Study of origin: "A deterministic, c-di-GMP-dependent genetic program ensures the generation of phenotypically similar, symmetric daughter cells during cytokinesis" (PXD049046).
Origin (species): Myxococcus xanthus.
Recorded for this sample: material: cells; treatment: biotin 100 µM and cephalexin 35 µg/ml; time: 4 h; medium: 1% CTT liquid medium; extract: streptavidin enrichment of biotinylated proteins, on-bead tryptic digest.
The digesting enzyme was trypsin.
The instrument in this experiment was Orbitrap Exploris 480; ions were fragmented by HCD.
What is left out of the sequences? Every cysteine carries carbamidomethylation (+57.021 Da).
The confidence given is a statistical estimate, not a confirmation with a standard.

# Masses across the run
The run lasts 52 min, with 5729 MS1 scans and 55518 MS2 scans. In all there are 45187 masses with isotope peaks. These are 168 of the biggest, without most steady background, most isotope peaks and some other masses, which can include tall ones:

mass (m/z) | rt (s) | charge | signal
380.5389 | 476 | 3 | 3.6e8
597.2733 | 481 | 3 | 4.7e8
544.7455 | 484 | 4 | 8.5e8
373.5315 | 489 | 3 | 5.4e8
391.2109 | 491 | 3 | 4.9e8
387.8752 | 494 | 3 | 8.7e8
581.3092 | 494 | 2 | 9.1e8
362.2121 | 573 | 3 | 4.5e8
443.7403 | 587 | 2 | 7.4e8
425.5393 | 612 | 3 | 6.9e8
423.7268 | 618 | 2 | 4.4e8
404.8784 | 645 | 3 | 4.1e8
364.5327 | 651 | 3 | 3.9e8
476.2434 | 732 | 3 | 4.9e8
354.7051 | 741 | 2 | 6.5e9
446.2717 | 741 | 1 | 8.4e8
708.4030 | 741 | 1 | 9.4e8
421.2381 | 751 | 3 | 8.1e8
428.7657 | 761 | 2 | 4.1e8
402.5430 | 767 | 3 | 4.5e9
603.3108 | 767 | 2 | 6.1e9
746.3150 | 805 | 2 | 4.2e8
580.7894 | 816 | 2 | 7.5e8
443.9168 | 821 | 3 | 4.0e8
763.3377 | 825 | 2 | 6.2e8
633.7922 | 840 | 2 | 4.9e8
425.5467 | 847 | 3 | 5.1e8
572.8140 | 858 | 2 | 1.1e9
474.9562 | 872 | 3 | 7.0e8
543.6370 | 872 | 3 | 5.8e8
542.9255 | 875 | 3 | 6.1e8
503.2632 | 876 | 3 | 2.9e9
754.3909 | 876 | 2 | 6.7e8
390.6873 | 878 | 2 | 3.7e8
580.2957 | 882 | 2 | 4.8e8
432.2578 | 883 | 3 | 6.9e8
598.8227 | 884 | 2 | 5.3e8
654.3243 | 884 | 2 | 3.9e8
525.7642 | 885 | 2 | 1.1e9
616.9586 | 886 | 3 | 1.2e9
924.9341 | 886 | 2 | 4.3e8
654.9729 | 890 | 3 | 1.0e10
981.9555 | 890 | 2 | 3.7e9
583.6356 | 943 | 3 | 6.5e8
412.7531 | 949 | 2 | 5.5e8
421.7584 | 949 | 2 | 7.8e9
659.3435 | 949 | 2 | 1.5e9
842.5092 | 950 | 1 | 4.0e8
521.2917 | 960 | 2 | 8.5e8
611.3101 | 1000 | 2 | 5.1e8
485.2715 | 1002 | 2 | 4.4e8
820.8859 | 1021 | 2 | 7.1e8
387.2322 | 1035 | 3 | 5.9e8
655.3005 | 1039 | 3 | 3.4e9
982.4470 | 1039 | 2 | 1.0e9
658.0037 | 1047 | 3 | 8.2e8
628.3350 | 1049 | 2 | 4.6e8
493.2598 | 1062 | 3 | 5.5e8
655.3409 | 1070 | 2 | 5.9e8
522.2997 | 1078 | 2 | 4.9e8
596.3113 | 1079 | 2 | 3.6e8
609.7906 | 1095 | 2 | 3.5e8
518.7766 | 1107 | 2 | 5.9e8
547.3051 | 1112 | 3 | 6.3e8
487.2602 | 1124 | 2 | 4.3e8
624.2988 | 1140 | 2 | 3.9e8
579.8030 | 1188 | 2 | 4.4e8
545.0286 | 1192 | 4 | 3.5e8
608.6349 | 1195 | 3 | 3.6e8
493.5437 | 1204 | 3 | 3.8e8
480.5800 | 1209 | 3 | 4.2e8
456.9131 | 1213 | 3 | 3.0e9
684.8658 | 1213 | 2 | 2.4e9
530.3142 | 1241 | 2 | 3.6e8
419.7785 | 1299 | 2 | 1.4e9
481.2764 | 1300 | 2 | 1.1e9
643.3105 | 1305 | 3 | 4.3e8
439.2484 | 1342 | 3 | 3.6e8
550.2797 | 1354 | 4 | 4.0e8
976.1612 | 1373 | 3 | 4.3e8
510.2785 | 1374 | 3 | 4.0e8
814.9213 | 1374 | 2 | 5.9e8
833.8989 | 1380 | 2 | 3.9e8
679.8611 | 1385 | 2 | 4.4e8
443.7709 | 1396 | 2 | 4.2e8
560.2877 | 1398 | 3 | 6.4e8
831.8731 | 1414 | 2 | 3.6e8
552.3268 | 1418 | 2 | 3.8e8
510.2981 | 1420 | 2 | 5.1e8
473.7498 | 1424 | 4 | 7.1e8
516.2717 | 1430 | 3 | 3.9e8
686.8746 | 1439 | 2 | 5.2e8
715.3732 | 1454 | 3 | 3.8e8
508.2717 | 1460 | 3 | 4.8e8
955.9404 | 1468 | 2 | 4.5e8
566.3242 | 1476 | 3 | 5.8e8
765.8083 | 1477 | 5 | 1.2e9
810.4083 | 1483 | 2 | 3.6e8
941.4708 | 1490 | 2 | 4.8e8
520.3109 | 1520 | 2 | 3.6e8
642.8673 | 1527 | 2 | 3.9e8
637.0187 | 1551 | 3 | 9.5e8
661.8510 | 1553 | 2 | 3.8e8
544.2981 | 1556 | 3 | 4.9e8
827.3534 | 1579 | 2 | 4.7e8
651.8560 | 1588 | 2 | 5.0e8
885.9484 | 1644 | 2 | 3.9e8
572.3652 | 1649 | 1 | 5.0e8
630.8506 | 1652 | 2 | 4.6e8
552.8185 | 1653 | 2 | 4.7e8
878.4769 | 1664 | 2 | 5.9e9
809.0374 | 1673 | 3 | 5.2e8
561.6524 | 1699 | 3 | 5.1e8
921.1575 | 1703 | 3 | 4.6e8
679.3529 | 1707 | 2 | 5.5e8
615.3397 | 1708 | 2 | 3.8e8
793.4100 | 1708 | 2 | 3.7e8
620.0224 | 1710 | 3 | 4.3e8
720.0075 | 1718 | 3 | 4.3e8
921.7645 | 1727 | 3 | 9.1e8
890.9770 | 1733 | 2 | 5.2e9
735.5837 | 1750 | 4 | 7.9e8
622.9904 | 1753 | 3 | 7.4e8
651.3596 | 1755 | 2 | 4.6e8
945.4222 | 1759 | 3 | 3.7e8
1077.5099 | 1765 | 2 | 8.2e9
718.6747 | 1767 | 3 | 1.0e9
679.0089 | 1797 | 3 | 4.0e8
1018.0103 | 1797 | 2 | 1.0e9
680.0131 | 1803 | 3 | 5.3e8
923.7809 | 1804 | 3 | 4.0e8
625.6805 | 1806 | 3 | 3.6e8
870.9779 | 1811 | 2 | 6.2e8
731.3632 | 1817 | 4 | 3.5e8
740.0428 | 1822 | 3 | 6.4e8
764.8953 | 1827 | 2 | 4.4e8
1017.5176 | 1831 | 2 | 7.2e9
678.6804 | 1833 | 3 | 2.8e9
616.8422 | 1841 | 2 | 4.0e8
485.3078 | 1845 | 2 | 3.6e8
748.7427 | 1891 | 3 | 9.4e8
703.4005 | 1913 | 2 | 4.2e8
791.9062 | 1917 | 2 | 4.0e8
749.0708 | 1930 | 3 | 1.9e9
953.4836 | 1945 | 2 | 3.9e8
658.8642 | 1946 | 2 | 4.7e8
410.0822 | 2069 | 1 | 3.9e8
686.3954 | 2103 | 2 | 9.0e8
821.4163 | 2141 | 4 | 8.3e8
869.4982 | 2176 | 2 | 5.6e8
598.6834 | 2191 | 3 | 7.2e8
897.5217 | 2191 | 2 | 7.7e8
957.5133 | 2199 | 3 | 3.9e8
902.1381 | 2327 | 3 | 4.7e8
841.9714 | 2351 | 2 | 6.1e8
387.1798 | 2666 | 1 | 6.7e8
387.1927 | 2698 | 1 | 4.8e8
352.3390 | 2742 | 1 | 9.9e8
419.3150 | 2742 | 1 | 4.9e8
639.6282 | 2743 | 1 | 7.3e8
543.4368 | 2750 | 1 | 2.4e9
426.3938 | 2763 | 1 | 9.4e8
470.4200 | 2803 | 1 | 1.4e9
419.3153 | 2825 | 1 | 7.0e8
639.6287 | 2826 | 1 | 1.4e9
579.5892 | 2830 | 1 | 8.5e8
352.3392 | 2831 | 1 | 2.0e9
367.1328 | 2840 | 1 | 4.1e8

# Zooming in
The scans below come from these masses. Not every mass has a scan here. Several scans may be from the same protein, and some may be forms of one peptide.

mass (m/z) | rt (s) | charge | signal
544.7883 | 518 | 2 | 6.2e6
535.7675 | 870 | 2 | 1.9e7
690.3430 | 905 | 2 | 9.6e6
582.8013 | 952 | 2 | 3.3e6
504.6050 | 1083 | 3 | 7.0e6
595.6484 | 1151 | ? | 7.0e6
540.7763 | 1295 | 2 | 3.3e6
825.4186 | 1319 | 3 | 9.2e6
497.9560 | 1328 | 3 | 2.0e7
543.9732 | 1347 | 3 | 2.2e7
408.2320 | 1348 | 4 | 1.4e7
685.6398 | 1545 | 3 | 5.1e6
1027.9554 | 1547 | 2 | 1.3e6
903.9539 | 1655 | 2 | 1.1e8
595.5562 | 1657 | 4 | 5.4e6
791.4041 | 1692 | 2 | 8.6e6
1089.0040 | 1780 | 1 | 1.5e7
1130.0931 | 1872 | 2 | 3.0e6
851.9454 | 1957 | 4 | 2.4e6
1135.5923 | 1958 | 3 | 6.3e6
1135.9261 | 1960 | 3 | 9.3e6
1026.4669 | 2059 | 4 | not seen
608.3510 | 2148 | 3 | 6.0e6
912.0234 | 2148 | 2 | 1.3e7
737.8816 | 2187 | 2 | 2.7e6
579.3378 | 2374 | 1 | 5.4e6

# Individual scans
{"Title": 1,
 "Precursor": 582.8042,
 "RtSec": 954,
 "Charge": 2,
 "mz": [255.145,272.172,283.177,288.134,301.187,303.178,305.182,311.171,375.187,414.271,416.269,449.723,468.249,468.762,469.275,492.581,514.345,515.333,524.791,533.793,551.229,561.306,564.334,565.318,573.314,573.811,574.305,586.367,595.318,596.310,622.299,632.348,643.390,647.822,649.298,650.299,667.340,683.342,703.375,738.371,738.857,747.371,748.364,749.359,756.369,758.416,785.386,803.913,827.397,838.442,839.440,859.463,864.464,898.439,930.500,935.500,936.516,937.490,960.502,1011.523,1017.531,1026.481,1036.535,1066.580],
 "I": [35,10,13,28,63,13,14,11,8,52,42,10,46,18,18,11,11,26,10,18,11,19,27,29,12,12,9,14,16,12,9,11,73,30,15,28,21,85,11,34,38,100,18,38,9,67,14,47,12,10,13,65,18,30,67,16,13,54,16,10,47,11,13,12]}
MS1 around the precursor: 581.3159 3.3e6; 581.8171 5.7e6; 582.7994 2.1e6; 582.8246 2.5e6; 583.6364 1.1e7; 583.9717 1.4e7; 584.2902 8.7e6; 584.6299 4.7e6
Peak annotations: 303.18 = y2, 515.33 = y4, 586.37 = y5, 643.39 = y6, 758.42 = y7, 859.46 = y8, 930.50 = y9, 1017.53 = y10, 288.13 = b3-H2O
Candidate: FSATDGAVLQR (prob. 0.99)
From: Iron-sulfur cluster-binding protein, Rieske family (MXAN_7381, Q1CVT5)

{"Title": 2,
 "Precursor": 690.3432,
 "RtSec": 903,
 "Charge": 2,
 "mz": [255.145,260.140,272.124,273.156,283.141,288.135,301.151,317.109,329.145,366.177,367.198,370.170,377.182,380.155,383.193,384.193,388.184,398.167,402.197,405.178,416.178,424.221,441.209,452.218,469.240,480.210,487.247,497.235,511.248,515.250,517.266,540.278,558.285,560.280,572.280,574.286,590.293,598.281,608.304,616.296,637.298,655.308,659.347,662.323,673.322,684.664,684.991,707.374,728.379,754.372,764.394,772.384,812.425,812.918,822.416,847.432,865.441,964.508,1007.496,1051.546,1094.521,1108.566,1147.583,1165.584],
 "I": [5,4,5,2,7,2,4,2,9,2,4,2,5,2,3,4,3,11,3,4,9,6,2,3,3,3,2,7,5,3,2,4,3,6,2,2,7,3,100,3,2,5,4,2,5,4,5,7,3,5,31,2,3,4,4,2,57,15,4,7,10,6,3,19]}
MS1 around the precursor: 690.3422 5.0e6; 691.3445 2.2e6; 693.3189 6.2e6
Peak annotations: 367.20 = y3, 424.22 = y4, 511.25 = y5, 608.30 = y6, 707.37 = y7, 764.39 = y8, 865.44 = y9, 964.51 = y10, 1051.55 = y11, 1108.57 = y12, 1165.58 = y13, 272.12 = b3, 329.15 = b4, 416.18 = b5, 515.25 = b6, 616.30 = b7, 673.32 = b8, 772.38 = b9, 590.29 = y6-H2O, 847.43 = y9-H2O, 517.27 = y11-H2O++, 1147.58 = y13-H2O, 574.29 = y13-H2O++, 398.17 = b5-H2O, 497.24 = b6-H2O, 598.28 = b7-H2O, 655.31 = b8-H2O, 754.37 = b9-H2O, 301.15 = a4, 388.18 = a5, 405.18 = internal-PSGY
Candidate: DVGGSVTGVPSGYGK (prob. 0.99)
From: Iron-sulfur cluster-binding protein, Rieske family (MXAN_7381, Q1CVT5)

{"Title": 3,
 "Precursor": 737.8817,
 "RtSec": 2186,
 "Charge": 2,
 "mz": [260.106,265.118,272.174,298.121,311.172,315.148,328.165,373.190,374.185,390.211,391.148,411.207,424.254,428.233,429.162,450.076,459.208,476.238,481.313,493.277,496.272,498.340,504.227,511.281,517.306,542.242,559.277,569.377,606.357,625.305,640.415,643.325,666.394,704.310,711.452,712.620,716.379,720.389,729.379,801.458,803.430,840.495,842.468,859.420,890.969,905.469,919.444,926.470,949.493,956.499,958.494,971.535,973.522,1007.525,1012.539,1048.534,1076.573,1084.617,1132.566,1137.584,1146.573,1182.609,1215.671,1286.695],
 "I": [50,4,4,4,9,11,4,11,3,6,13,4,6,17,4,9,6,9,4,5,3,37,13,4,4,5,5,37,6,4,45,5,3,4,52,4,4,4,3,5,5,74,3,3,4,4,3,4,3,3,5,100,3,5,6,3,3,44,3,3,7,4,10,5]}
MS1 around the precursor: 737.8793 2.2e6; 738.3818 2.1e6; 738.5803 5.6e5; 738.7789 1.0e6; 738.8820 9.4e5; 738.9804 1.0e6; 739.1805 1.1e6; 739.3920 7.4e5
Peak annotations: 498.34 = y4, 569.38 = y5, 640.42 = y6, 711.45 = y7, 840.50 = y8, 971.54 = y9, 1084.62 = y10, 1286.70 = y12, 260.11 = b3, 391.15 = b4, 504.23 = b5, 481.31 = y4-NH3, 476.24 = a5, 311.17 = internal-AAAP
Candidate: GMAMLMEAAAPLIR (prob. 0.99)
From: Glycosyl transferase family 1 (BHS09_37230, A0AAE6G7G7)

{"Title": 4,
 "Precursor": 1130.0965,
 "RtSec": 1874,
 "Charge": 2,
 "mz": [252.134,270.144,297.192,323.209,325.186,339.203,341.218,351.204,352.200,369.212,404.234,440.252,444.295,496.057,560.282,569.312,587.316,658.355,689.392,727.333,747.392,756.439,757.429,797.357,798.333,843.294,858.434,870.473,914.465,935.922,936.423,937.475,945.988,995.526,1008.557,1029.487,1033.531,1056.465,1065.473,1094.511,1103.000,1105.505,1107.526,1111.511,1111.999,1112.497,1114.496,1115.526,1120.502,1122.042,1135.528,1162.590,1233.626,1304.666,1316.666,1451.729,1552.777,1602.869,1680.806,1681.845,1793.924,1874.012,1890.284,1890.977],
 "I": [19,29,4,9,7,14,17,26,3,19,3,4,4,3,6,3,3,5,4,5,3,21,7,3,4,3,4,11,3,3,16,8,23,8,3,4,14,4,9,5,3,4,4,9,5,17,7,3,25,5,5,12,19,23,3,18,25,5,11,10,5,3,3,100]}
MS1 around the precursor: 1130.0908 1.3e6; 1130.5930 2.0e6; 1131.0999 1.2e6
Peak annotations: 444.30 = y4, 756.44 = y7, 870.47 = y8, 1033.53 = y9, 1162.59 = y10, 1233.63 = y11, 1304.67 = y12, 1451.73 = y13, 1552.78 = y14, 1793.92 = y16, 1890.98 = y17, 945.99 = y17++, 995.53 = y18++, 270.14 = b3, 369.21 = b4, 937.48 = y17-NH3++, 252.13 = b3-H2O, 351.20 = b4-H2O, 689.39 = b7-H2O, 1008.56 = b10-H2O, 341.22 = a4, 339.20 = internal-PLQ, 440.25 = internal-PLQT, 587.32 = internal-PLQTF, 658.36 = internal-PLQTFA
Candidate: PATVPLQTFAAEYNPNTGVLR (prob. 0.99)
From: Iron-sulfur cluster-binding protein, Rieske family (MXAN_7381, Q1CVT5)

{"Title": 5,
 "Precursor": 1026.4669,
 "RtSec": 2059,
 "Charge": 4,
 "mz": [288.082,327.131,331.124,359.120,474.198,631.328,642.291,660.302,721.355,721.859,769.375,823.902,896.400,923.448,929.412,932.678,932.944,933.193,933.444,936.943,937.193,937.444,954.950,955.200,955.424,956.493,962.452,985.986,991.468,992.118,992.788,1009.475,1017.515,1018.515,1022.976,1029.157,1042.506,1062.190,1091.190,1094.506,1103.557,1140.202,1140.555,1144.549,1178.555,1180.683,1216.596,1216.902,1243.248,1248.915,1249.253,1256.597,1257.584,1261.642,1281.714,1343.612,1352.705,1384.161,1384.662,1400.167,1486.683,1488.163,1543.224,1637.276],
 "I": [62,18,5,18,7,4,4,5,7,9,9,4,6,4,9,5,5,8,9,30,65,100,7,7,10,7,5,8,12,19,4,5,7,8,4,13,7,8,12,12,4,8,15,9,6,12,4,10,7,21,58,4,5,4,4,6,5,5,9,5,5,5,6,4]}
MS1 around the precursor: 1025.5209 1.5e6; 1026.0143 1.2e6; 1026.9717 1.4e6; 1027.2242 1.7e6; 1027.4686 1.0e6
Peak annotations: 769.38 = y6, 929.41 = y7, 1042.51 = y8, 1256.60 = y10, 1384.66 = y11, 721.36 = y12++, 937.44 = y16++, 985.99 = y17++, 1094.51 = y19++, 933.44 = y24+++, 962.45 = y25+++, 1486.68 = y26++, 991.47 = y26+++, 1543.22 = y27++, 1029.16 = y27+++, 1062.19 = y28+++, 1091.19 = y29+++, 1140.20 = y30+++, 1178.56 = y31+++, 1248.92 = y33+++, 288.08 = b3, 359.12 = b4, 331.12 = a4, 327.13 = internal-PND, 474.20 = internal-PNDF, 660.30 = internal-PNDFSV, 721.86 = y12++ isotope, 1249.25 = y33+++ isotope
Candidate: DDGAPNDFSVLSSLCTHVGCPLGFDGKDVICPCHLSR (prob. 0.99)
From: Iron-sulfur cluster-binding protein, Rieske family (MXAN_7381, Q1CVT5)

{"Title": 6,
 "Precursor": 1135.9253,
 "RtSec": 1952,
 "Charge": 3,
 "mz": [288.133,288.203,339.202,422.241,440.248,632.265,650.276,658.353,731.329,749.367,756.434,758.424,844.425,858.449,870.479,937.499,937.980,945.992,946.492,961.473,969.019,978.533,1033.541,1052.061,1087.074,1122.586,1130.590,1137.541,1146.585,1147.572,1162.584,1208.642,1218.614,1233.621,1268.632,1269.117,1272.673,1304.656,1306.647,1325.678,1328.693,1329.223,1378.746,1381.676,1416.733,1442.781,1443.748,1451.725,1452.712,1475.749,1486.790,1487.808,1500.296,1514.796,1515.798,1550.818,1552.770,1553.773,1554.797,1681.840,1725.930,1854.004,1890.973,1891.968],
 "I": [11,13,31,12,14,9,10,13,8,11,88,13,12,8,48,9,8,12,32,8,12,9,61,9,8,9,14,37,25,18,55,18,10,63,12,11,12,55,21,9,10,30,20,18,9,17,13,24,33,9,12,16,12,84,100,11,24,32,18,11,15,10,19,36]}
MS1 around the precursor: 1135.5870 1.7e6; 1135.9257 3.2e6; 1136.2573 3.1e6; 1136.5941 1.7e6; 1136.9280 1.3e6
Compared with scan 4, the neutral mass is about 1146.58 Da heavier. Shared peaks include scan 4's y7, y8, y9, y10, y11, y12, y13 and y14.
Peak annotations: 288.20 = y2, 756.43 = y7, 870.48 = y8, 1033.54 = y9, 1162.58 = y10, 1233.62 = y11, 1304.66 = y12, 1451.73 = y13, 1552.77 = y14, 1681.84 = y15, 1891.97 = y17, 946.49 = y17++, 1130.59 = y21++, 1208.64 = y22++, 1272.67 = y23++, 1329.22 = y24++, 1378.75 = y25++, 1442.78 = y27++, 1500.30 = y28++, 1550.82 = y29++, 650.28 = b7, 1146.59 = b11, 1514.80 = b15, 1854.00 = b18, 1087.07 = b21++, 1122.59 = b22++, 1268.63 = b24++, 1325.68 = b25++, 937.98 = y17-NH3++, 288.13 = b3-H2O, 632.27 = b7-H2O, 731.33 = b8-H2O, 844.43 = b9-H2O, 969.02 = b19-H2O++, 1515.80 = b15 isotope, 1553.77 = y14 isotope
Candidate: FSATDGAVLQRPATVPLQ(+0.98)TFAAEYNPNTGVLR (prob. 0.65) / FSATDGAVLQ(+0.98)RPATVPLQTFAAEYNPNTGVLR (prob. 0.10) / another sequence or form (prob. 0.25)
Same sequence; the site is what is uncertain.
From: Iron-sulfur cluster-binding protein, Rieske family (MXAN_7381, Q1CVT5), if the peptide is right

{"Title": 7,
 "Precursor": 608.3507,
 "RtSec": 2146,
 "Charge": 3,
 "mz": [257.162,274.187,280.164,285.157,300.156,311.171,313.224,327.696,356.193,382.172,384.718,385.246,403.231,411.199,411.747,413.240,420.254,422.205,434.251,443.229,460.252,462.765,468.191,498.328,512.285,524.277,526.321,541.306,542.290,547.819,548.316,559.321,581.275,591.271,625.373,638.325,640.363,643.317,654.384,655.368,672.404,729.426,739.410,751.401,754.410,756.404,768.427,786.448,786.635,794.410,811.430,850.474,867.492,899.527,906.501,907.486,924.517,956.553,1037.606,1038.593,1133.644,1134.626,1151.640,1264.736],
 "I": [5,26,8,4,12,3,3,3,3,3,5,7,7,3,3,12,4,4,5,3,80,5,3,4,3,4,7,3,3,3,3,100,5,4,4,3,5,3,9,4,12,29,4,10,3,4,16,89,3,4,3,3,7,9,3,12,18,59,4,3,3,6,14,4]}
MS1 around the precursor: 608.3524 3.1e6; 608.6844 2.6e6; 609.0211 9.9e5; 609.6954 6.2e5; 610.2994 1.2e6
Peak annotations: 274.19 = y2, 403.23 = y3, 460.25 = y4, 559.32 = y5, 280.16 = y5++, 672.40 = y6, 729.43 = y7, 786.45 = y8, 899.53 = y9, 956.55 = y10, 300.16 = b3, 413.24 = b4, 526.32 = b5, 654.38 = b6, 768.43 = b7, 867.49 = b8, 924.52 = b9, 1037.61 = b10, 1151.64 = b12, 1264.74 = b13, 257.16 = y2-NH3, 443.23 = y4-NH3, 541.31 = y5-H2O, 542.29 = y5-NH3, 384.72 = y8-H2O++, 1038.59 = y11-NH3, 640.36 = y13-H2O++, 751.40 = b7-NH3, 850.47 = b8-NH3, 906.50 = b9-H2O, 907.49 = b9-NH3, 1134.63 = b12-NH3, 385.25 = a4, 498.33 = a5, 285.16 = internal-GLGG, 356.19 = internal-LQN
Candidate: LEGLLQNVGLGGIVGEVR (prob. 0.99)
From: Uncharacterized protein (BHS09_29010, A0AAE6KUY6)

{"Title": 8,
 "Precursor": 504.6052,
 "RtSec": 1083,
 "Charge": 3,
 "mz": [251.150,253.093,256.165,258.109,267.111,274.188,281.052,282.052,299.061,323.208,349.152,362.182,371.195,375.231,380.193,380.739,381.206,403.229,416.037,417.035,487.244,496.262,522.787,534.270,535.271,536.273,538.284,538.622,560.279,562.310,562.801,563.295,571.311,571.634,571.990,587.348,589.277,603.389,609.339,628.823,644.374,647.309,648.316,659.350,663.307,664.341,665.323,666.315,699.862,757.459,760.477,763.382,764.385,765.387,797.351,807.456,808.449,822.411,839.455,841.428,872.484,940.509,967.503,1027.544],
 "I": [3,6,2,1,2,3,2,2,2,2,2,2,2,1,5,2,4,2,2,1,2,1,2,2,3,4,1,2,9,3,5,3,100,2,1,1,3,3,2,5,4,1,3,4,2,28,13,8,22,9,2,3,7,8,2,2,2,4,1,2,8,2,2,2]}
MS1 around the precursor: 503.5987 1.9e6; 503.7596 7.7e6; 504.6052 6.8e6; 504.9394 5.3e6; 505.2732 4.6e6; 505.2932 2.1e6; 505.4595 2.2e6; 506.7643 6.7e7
Peak annotations: 589.28 = y5, 522.79 = y9++, 571.31 = y10++, 628.82 = y11++, 664.34 = y12++, 699.86 = y13++, 256.17 = b3, 371.20 = b4, 841.43 = y7-NH3, 940.51 = y8-NH3, 1027.54 = y9-NH3, 562.31 = y10-H2O++, 562.80 = y10-NH3++, 258.11 = internal-AAD
Candidate: LAADPSVIRPMGER (prob. 0.90)
From: Glycosyl transferase family 1 (BHS09_37230, A0AAE6G7G7)

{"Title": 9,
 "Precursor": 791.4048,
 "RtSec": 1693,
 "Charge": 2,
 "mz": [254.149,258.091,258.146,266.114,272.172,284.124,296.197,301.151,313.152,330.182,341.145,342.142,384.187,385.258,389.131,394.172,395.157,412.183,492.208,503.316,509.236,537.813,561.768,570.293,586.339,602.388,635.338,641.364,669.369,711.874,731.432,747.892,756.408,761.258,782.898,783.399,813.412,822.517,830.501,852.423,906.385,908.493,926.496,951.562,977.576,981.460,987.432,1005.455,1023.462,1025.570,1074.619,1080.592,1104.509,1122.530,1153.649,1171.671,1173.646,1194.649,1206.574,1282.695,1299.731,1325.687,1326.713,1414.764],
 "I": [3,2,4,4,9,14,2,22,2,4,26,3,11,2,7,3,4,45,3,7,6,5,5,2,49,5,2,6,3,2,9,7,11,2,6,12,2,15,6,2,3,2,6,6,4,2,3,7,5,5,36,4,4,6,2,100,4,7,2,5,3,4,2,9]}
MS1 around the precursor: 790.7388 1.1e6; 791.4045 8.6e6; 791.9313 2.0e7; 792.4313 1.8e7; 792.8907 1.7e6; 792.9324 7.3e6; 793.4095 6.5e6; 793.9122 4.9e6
Peak annotations: 1023.46 = b10, 1122.53 = b11, 330.18 = b3-H2O, 906.39 = b9-H2O, 1005.46 = b10-H2O, 1104.51 = b11-H2O, 782.90 = parent-NH3++
Candidate: FTVSETGDSVVLTGVA (prob. 0.60) / another sequence or form (prob. 0.40)
From: Iron-sulfur cluster-binding protein, Rieske family (MXAN_7381, Q1CVT5), if the peptide is right

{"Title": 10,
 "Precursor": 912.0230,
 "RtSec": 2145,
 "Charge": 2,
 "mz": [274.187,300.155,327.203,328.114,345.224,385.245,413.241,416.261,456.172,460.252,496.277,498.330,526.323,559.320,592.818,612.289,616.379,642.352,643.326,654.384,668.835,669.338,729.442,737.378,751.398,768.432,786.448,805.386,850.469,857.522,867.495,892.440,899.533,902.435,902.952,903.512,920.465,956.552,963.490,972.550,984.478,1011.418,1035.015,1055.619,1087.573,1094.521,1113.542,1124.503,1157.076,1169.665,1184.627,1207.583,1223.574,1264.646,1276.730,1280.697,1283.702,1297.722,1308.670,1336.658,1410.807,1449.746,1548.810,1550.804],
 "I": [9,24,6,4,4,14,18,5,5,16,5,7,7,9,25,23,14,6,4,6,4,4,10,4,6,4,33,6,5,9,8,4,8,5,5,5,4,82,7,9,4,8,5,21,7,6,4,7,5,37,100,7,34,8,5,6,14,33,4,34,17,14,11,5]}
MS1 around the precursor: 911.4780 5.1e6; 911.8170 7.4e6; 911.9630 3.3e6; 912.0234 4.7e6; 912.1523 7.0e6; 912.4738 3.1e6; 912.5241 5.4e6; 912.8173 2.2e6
Same neutral mass as scan 7, at another charge and at about the same time. Recurring here: scan 7's b7, b8, y2, y4, y5, y8, y9 and y10.
Peak annotations: 274.19 = y2, 460.25 = y4, 559.32 = y5, 786.45 = y8, 899.53 = y9, 956.55 = y10, 1055.62 = y11, 1169.67 = y12, 1297.72 = y13, 1410.81 = y14, 300.16 = b3, 413.24 = b4, 526.32 = b5, 654.38 = b6, 768.43 = b7, 867.50 = b8, 1280.70 = y13-NH3, 751.40 = b7-NH3, 850.47 = b8-NH3, 385.25 = a4, 498.33 = a5, 903.51 = parent-NH3++, 327.20 = internal-VGLG
Candidate: LEGLLQNVGLGGIVGEVR (prob. 0.99)
From: Uncharacterized protein (BHS09_29010, A0AAE6KUY6)
Probably mixed in: VIIDEANHAMELIVPDDQLSLAIGR (3+, m/z 911.48): 345.22 = y3, 416.26 = y4, 616.38 = y6, 857.52 = y8, 963.49 = b9, 972.55 = y9, 1087.57 = y10, 1184.63 = y11, 1223.57 = b11, 1283.70 = y12, 1336.66 = b12, 1449.75 = b13, 1548.81 = b14

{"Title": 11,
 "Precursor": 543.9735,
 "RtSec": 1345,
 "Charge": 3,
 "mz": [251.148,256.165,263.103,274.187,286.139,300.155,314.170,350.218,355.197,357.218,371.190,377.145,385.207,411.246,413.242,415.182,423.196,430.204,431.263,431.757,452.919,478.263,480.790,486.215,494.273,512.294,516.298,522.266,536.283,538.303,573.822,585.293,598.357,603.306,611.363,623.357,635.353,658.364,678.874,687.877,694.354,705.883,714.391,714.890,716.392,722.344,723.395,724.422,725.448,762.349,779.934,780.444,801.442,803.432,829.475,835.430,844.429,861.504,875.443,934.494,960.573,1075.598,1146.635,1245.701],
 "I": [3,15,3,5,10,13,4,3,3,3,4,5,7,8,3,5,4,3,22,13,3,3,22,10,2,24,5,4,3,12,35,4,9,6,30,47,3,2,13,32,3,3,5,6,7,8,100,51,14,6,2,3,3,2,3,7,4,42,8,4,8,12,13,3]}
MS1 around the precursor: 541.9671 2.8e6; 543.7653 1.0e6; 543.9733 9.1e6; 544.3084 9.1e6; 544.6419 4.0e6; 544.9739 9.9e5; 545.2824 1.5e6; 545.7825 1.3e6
Peak annotations: 274.19 = y2, 411.25 = y3, 512.29 = y4, 611.36 = y5, 861.50 = y7, 960.57 = y8, 480.79 = y8++, 1075.60 = y9, 538.30 = y9++, 1146.64 = y10, 573.82 = y10++, 1245.70 = y11, 623.36 = y11++, 687.88 = y12++, 723.40 = y13++, 779.93 = y14++, 256.17 = b3, 385.21 = b4, 714.39 = y13-H2O++, 251.15 = internal-HL, 286.14 = internal-VAD, 300.16 = internal-AEV, 314.17 = internal-LAE, 350.22 = internal-VHL, 371.19 = internal-AEVA, 413.24 = internal-LAEV, 415.18 = internal-EVAD, 423.20 = internal-ADVH, 714.89 = y13-H2O++ isotope
Candidate: ALAEVADVHLVTHVR (prob. 0.99)
From: Glycosyl transferase family 1 (BHS09_37230, A0AAE6G7G7)

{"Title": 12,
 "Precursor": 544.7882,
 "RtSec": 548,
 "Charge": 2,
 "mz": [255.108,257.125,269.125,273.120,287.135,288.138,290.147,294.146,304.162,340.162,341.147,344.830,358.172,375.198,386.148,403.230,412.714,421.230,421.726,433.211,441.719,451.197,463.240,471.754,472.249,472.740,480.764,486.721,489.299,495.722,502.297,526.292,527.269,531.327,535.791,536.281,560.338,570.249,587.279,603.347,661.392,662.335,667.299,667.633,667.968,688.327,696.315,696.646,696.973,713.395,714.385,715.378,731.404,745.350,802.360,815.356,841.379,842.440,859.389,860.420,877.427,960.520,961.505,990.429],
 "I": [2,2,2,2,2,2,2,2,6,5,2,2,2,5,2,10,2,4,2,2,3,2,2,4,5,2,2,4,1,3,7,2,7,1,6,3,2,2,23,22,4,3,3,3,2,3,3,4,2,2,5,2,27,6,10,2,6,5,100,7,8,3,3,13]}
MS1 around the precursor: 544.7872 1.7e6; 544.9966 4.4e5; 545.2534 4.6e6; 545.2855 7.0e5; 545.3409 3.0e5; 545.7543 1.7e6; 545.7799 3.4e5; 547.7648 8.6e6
Peak annotations: 304.16 = y2, 403.23 = y3, 502.30 = y4, 603.35 = y5, 731.40 = y6, 960.52 = y8, 480.76 = y8++, 358.17 = b4, 587.28 = b6, 287.14 = y2-NH3, 713.40 = y6-H2O, 714.39 = y6-NH3, 842.44 = y7-NH3, 421.23 = y7-H2O++, 421.73 = y7-NH3++, 471.75 = y8-H2O++, 472.25 = y8-NH3++, 340.16 = b4-H2O, 341.15 = b4-NH3, 570.25 = b6-NH3, 536.28 = parent-NH3++
Candidate: GATQQTVVER (prob. 0.99)
From: Uncharacterized protein (BHS09_29010, A0AAE6KUY6)
Probably mixed in: VMGGGTPDEAR (2+, m/z 545.25): 288.14 = b3, 375.20 = y3, 688.33 = y6, 745.35 = y7, 859.39 = y9, 990.43 = y10

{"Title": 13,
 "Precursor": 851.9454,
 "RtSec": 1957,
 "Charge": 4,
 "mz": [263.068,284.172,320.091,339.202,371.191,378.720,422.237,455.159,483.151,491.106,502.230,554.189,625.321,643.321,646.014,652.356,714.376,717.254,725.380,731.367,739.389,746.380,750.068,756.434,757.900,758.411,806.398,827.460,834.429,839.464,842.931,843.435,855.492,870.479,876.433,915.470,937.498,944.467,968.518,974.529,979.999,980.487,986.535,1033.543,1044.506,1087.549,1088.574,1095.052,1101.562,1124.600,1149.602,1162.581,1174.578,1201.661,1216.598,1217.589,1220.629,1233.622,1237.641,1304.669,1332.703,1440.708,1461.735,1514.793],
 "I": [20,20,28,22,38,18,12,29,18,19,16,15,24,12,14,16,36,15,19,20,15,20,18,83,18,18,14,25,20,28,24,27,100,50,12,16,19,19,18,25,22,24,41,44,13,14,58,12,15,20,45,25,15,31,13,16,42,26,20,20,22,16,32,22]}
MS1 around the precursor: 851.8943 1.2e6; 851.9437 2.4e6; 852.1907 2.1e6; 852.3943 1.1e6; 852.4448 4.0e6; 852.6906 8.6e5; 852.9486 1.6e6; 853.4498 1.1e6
Against scan 4, this peptide measures about 1145.57 Da heavier. Recurring here: scan 4's y7, y8, y9, y10, y11 and y12. Shifted by that mass: scan 4's b4 to 1514.79 (b15 here).
Peak annotations: 756.43 = y7, 378.72 = y7++, 870.48 = y8, 1033.54 = y9, 1162.58 = y10, 1233.62 = y11, 1304.67 = y12, 1514.79 = b15, 757.90 = b15++, 1216.60 = y11-NH3, 968.52 = b19-H2O++, 339.20 = internal-PLQ
Candidate: FSATDGAVLQRPATVPLQTFAAEYNPNTGVLR (prob. 0.60) / another sequence or form (prob. 0.40)
From: Iron-sulfur cluster-binding protein, Rieske family (MXAN_7381, Q1CVT5), if the peptide is right

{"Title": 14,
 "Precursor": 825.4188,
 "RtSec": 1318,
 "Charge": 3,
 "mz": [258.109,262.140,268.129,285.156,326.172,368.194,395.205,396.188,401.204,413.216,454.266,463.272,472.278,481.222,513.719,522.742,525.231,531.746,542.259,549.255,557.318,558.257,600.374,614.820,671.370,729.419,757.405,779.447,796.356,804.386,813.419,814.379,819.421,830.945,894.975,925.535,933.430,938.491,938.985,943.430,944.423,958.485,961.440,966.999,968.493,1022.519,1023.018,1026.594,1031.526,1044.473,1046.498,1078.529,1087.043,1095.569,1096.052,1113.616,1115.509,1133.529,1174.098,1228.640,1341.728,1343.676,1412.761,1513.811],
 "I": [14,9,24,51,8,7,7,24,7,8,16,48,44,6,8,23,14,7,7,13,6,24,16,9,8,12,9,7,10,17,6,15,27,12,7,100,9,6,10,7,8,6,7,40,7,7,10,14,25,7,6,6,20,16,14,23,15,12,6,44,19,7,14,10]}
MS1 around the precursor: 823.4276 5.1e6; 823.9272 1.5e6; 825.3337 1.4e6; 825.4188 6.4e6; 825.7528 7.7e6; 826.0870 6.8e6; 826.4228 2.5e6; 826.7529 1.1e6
Peak annotations: 262.14 = y2, 472.28 = y4, 600.37 = y5, 729.42 = y6, 925.54 = y8, 463.27 = y8++, 1026.59 = y9, 1113.62 = y10, 557.32 = y10++, 1228.64 = y11, 614.82 = y11++, 1341.73 = y12, 671.37 = y12++, 1412.76 = y13, 1513.81 = y14, 757.41 = y14++, 830.95 = y15++, 894.98 = y16++, 938.49 = y17++, 967.00 = y18++, 1031.53 = y19++, 1095.57 = y20++, 285.16 = b3, 413.22 = b4, 542.26 = b5, 814.38 = b8, 961.44 = b9, 1133.53 = b11, 454.27 = y4-H2O, 958.49 = y18-NH3++, 1022.52 = y19-H2O++, 1023.02 = y19-NH3++, 1087.04 = y20-NH3++, 268.13 = b3-NH3, 395.21 = b4-H2O, 396.19 = b4-NH3, 525.23 = b5-NH3, 796.36 = b8-H2O, 943.43 = b9-H2O, 944.42 = b9-NH3, 1044.47 = b10-H2O, 1115.51 = b11-H2O, 819.42 = parent-H2O+++, 258.11 = internal-QE, 326.17 = internal-PVE, 401.20 = internal-TALD, 938.99 = y17++ isotope
Candidate: QGVQEGSQFTALDSTPVEKPLDK (prob. 0.99)
From: Glycosyl transferase family 1 (BHS09_37230, A0AAE6G7G7)

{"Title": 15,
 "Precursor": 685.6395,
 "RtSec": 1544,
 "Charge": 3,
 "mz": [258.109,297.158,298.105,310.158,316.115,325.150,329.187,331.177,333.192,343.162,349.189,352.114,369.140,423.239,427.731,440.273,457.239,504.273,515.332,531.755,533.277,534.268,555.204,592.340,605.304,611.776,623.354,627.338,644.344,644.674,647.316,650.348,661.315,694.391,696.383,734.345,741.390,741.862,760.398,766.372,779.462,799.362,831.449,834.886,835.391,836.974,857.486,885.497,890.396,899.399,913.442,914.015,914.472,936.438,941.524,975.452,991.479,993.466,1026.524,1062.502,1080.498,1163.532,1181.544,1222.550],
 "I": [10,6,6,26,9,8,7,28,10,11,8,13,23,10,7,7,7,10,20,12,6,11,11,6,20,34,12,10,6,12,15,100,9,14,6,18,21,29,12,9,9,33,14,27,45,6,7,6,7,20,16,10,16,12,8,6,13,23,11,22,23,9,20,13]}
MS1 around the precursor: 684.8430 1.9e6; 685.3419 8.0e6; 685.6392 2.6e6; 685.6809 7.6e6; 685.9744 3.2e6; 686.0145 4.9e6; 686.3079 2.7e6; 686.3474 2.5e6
Peak annotations: 423.24 = y3, 623.35 = y5, 694.39 = y6, 831.45 = y7, 991.48 = y8, 1062.50 = y9, 531.76 = y9++, 1222.55 = y10, 611.78 = y10++, 741.86 = y12++, 799.36 = y13++, 834.89 = y14++, 899.40 = y15++, 258.11 = b2, 890.40 = y15-H2O++, 369.14 = b3-H2O, 555.20 = b5-H2O, 298.11 = internal-EAD-H2O, 316.12 = internal-EAD, 835.39 = y14++ isotope
Candidate: EQEADLFCACHASIFTR (prob. 0.99)
From: Iron-sulfur cluster-binding protein, Rieske family (MXAN_7381, Q1CVT5)

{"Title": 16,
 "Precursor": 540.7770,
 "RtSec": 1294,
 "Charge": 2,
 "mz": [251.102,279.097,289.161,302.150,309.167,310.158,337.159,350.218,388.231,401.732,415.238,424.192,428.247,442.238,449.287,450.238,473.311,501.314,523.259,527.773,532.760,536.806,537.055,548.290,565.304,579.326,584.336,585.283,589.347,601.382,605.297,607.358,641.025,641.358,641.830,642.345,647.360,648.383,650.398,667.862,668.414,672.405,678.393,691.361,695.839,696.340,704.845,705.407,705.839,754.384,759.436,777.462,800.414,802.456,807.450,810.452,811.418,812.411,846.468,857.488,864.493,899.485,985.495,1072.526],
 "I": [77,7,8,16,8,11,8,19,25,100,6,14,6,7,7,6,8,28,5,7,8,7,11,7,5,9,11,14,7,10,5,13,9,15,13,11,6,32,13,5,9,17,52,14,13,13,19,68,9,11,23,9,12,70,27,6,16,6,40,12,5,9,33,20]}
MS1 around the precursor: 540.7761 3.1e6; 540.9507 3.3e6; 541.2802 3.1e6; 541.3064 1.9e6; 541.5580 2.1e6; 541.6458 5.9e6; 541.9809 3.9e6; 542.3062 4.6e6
Peak annotations: 289.16 = y2, 388.23 = y3, 501.31 = y4, 648.38 = y5, 705.41 = y6, 802.46 = y7, 401.73 = y7++, 279.10 = b2, 251.10 = a2, 302.15 = internal-PGF
Candidate: DYPGFIVNR (prob. 0.99)
From: 3-hydroxybutyryl-CoA dehydrogenase (HNV28_00920, A0A4Y6CAJ2)

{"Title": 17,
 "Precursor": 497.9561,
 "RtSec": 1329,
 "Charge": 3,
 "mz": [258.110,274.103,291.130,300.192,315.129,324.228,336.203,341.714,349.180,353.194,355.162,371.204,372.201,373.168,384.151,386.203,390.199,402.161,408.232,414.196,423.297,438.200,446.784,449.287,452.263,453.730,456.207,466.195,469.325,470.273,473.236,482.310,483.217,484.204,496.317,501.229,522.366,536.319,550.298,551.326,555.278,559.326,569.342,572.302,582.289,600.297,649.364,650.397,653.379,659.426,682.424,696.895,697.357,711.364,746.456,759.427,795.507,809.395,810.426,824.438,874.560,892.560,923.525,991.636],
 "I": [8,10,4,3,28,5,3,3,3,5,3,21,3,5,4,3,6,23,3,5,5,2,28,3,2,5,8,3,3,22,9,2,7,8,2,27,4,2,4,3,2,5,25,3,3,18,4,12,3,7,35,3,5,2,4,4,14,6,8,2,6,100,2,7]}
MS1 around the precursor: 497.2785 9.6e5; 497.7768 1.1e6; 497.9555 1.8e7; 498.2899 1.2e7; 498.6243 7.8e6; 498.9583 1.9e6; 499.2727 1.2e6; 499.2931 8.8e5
Peak annotations: 371.20 = y3, 470.27 = y4, 569.34 = y5, 682.42 = y6, 341.71 = y6++, 795.51 = y7, 892.56 = y8, 446.78 = y8++, 991.64 = y9, 496.32 = y9++, 653.38 = y12++, 696.90 = y13++, 373.17 = b4, 501.23 = b5, 600.30 = b6, 697.36 = b7, 810.43 = b8, 923.53 = b9, 353.19 = y3-H2O, 452.26 = y4-H2O, 551.33 = y5-H2O, 355.16 = b4-H2O, 483.22 = b5-H2O, 484.20 = b5-NH3, 582.29 = b6-H2O, 473.24 = a5, 572.30 = a6, 258.11 = internal-EQ, 274.10 = internal-SGE, 315.13 = internal-GEQ, 324.23 = internal-PLL, 336.20 = internal-VVH, 402.16 = internal-SGEQ, 414.20 = internal-GEQV, 423.30 = internal-VPLL, 449.29 = internal-LVVH, 522.37 = internal-PLLVV, 659.43 = internal-PLLVVH
Candidate: VSGEQVPLLVVHSK (prob. 0.99)
From: Iron-sulfur cluster-binding protein, Rieske family (MXAN_7381, Q1CVT5)

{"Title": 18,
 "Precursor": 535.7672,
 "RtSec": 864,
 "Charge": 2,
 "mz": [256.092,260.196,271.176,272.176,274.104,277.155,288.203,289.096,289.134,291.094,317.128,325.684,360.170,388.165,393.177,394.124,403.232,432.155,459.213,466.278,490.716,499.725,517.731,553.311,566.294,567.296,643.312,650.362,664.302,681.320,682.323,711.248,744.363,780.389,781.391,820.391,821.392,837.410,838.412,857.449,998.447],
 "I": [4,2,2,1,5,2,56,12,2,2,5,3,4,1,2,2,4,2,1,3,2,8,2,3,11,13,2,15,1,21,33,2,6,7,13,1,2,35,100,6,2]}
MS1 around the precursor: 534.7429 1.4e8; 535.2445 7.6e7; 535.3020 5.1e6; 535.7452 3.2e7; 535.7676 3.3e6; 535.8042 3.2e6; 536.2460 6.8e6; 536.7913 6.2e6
Peak annotations: 272.18 = y2, 466.28 = y4, 553.31 = y5, 277.16 = y5++, 650.36 = y6, 325.68 = y6++, 274.10 = b3, 256.09 = b3-H2O
Candidate: ASDFPSPPPR (prob. 0.90)
From: Uncharacterized protein (BHS09_29010, A0AAE6KUY6)
Probably mixed in: ACGVDYDIR (2+, m/z 534.74): 288.20 = y2, 289.10 = b3, 388.17 = b4, 403.23 = y3, 566.29 = y4, 681.32 = y5, 780.39 = y6, 837.41 = y7

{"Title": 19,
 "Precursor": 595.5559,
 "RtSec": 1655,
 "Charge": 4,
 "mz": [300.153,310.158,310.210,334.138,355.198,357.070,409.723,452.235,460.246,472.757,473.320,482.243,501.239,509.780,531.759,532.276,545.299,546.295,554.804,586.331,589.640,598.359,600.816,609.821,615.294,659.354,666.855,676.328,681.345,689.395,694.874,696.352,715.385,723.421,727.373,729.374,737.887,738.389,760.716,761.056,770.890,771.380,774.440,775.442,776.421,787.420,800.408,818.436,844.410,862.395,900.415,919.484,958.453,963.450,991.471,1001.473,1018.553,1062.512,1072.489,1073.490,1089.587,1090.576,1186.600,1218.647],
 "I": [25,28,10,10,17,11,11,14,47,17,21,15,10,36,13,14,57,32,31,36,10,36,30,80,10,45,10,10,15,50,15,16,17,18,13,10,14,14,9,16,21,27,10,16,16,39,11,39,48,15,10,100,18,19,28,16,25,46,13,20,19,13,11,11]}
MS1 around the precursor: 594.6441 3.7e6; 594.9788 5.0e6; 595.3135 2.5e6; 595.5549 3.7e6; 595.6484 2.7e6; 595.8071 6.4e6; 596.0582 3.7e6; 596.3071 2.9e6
Peak annotations: 473.32 = y4, 689.40 = y6, 818.44 = y7, 409.72 = y7++, 919.48 = y8, 460.25 = y8++, 1018.55 = y9, 509.78 = y9++, 1089.59 = y10, 545.30 = y10++, 609.82 = y11++, 659.35 = y12++, 694.87 = y13++, 760.72 = y21+++, 729.37 = b7, 844.41 = b8, 991.47 = b9, 1062.51 = b10, 531.76 = b10++, 600.82 = y11-H2O++, 300.15 = internal-AVE, 334.14 = internal-DFA, 761.06 = y21+++ isotope
Candidate: VTDAKDVDFAVEAVTESEGLKR (prob. 0.99)
From: 3-hydroxybutyryl-CoA dehydrogenase (HNV28_00920, A0A4Y6CAJ2)

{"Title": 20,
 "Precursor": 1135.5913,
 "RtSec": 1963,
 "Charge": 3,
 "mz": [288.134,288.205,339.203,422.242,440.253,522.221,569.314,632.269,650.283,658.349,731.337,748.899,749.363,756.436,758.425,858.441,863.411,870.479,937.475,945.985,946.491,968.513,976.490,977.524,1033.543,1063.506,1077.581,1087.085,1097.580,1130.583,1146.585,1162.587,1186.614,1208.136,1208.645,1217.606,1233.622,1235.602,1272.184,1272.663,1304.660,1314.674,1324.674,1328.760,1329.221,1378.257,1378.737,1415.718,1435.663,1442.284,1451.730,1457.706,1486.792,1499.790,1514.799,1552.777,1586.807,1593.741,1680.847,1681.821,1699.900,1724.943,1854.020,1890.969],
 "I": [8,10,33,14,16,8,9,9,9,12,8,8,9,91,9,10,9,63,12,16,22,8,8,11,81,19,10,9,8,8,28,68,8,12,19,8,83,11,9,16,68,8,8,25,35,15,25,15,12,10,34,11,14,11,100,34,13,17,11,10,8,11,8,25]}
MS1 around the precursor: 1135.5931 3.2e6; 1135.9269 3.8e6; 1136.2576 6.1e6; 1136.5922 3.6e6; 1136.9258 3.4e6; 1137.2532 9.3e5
Relative to scan 4, this peptide measures about 1145.57 Da heavier. Recurring here: scan 4's y9, y10, y11, y12, y13, y14, y17 and y17++. Moved by the same mass: scan 4's b3 to 1415.72 (b14 here), b4 to 1514.80 (b15 here).
Peak annotations: 288.21 = y2, 756.44 = y7, 870.48 = y8, 1033.54 = y9, 1162.59 = y10, 1233.62 = y11, 1304.66 = y12, 1451.73 = y13, 1552.78 = y14, 1680.85 = y15, 1890.97 = y17, 945.99 = y17++, 1208.14 = y22++, 1272.18 = y23++, 1378.26 = y25++, 1442.28 = y27++, 1499.79 = y28++, 522.22 = b5, 650.28 = b7, 1146.59 = b11, 1314.67 = b13, 1415.72 = b14, 1514.80 = b15, 1724.94 = b17, 977.52 = b19++, 1186.61 = b23++, 937.48 = y17-NH3++, 288.13 = b3-H2O, 632.27 = b7-H2O, 731.34 = b8-H2O, 748.90 = b15-H2O++, 968.51 = b19-H2O++, 1077.58 = b21-H2O++, 339.20 = internal-PLQ, 440.25 = internal-PLQT, 946.49 = y17++ isotope, 1208.65 = y22++ isotope
Candidate: FSATDGAVLQRPATVPLQTFAAEYNPNTGVLR (prob. 0.99)
From: Iron-sulfur cluster-binding protein, Rieske family (MXAN_7381, Q1CVT5)

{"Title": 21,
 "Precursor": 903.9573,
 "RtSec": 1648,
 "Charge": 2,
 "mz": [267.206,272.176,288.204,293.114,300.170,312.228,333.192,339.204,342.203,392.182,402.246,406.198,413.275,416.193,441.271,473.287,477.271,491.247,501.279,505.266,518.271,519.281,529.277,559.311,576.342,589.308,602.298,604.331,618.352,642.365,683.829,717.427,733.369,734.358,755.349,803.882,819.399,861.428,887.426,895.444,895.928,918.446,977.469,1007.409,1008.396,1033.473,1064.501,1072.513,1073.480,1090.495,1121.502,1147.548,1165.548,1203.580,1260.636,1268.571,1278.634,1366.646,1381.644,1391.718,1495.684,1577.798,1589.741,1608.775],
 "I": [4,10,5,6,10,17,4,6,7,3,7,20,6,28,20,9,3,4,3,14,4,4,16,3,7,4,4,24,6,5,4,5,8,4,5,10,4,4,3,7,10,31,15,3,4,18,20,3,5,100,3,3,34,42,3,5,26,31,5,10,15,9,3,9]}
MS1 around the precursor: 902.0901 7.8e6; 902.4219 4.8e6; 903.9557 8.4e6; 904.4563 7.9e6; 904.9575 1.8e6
Peak annotations: 288.20 = y2, 402.25 = y3, 473.29 = y4, 733.37 = y6, 861.43 = y7, 918.45 = y8, 1033.47 = y9, 1090.50 = y10, 602.30 = y11++, 1366.65 = y12, 683.83 = y12++, 1495.68 = y13, 1608.78 = y14, 312.23 = b3, 441.27 = b4, 604.33 = b5, 717.43 = b6, 1203.58 = b11, 1073.48 = y10-NH3, 413.28 = a4, 576.34 = a5, 895.44 = parent-NH3++, 293.11 = internal-EY, 342.20 = internal-VLE, 406.20 = internal-LEY, 505.27 = internal-VLEY, 519.28 = internal-LEYI
Candidate: VVLEYIGDGQEMANLR (prob. 0.99)
From: Glycosyl transferase family 1 (BHS09_37230, A0AAE6G7G7)

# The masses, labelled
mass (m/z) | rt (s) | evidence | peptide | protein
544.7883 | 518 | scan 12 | GATQQTVVER | Uncharacterized protein (A0AAE6KUY6)
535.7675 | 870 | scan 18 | ASDFPSPPPR | Uncharacterized protein (A0AAE6KUY6)
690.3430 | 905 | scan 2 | DVGGSVTGVPSGYGK | Iron-sulfur cluster-binding protein, Rieske family (Q1CVT5)
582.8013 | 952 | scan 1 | FSATDGAVLQR | Iron-sulfur cluster-binding protein, Rieske family (Q1CVT5)
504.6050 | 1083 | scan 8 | LAADPSVIRPMGER | Glycosyl transferase family 1 (A0AAE6G7G7)
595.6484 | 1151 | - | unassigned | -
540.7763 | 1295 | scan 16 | DYPGFIVNR | 3-hydroxybutyryl-CoA dehydrogenase (A0A4Y6CAJ2)
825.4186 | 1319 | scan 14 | QGVQEGSQFTALDSTPVEKPLDK | Glycosyl transferase family 1 (A0AAE6G7G7)
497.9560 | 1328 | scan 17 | VSGEQVPLLVVHSK | Iron-sulfur cluster-binding protein, Rieske family (Q1CVT5)
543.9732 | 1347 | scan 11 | ALAEVADVHLVTHVR | Glycosyl transferase family 1 (A0AAE6G7G7)
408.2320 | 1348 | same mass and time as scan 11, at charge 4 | ALAEVADVHLVTHVR | Glycosyl transferase family 1 (A0AAE6G7G7)
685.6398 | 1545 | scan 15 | EQEADLFCACHASIFTR | Iron-sulfur cluster-binding protein, Rieske family (Q1CVT5)
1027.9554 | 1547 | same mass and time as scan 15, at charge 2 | EQEADLFCACHASIFTR | Iron-sulfur cluster-binding protein, Rieske family (Q1CVT5)
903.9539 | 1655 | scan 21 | VVLEYIGDGQEMANLR | Glycosyl transferase family 1 (A0AAE6G7G7)
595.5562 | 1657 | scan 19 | VTDAKDVDFAVEAVTESEGLKR | 3-hydroxybutyryl-CoA dehydrogenase (A0A4Y6CAJ2)
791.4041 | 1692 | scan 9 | FTVSETGDSVVLTGVA (uncertain) | Iron-sulfur cluster-binding protein, Rieske family (Q1CVT5), if the peptide is right
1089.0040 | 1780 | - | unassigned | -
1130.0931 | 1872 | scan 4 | PATVPLQTFAAEYNPNTGVLR | Iron-sulfur cluster-binding protein, Rieske family (Q1CVT5)
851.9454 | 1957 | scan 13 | FSATDGAVLQRPATVPLQTFAAEYNPNTGVLR (uncertain) | Iron-sulfur cluster-binding protein, Rieske family (Q1CVT5), if the peptide is right
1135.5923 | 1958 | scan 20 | FSATDGAVLQRPATVPLQTFAAEYNPNTGVLR | Iron-sulfur cluster-binding protein, Rieske family (Q1CVT5)
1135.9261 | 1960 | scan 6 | FSATDGAVLQRPATVPLQ(+0.98)TFAAEYNPNTGVLR (uncertain) | Iron-sulfur cluster-binding protein, Rieske family (Q1CVT5), if the peptide is right
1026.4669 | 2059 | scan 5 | DDGAPNDFSVLSSLCTHVGCPLGFDGKDVICPCHLSR | Iron-sulfur cluster-binding protein, Rieske family (Q1CVT5)
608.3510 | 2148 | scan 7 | LEGLLQNVGLGGIVGEVR | Uncharacterized protein (A0AAE6KUY6)
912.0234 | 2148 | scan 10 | LEGLLQNVGLGGIVGEVR | Uncharacterized protein (A0AAE6KUY6)
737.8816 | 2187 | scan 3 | GMAMLMEAAAPLIR | Glycosyl transferase family 1 (A0AAE6G7G7)
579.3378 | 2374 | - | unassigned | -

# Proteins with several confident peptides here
- Scans 1, 2, 4, 5, 15, 17 and 20: 7 peptides of Iron-sulfur cluster-binding protein, Rieske family (MXAN_7381, Q1CVT5). These scans cover residues 69-151, 181-195 and 225-241 of its 272 residues. Scans 6, 9 and 13 may belong here too.
- Scans 3, 8, 11, 14 and 21: 5 peptides of Glycosyl transferase family 1 (BHS09_37230, A0AAE6G7G7). These scans cover residues 32-46, 54-76, 255-268, 272-287 and 382-395 of its 435 residues.
- Scans 7, 10, 12 and 18: 3 peptides of Uncharacterized protein (BHS09_29010, A0AAE6KUY6). These scans cover residues 7-24 and 40-59 of its 279 residues.
- Scans 16 and 19: 2 peptides of 3-hydroxybutyryl-CoA dehydrogenase (HNV28_00920, A0A4Y6CAJ2). These scans cover residues 77-98 and 183-191 of its 282 residues.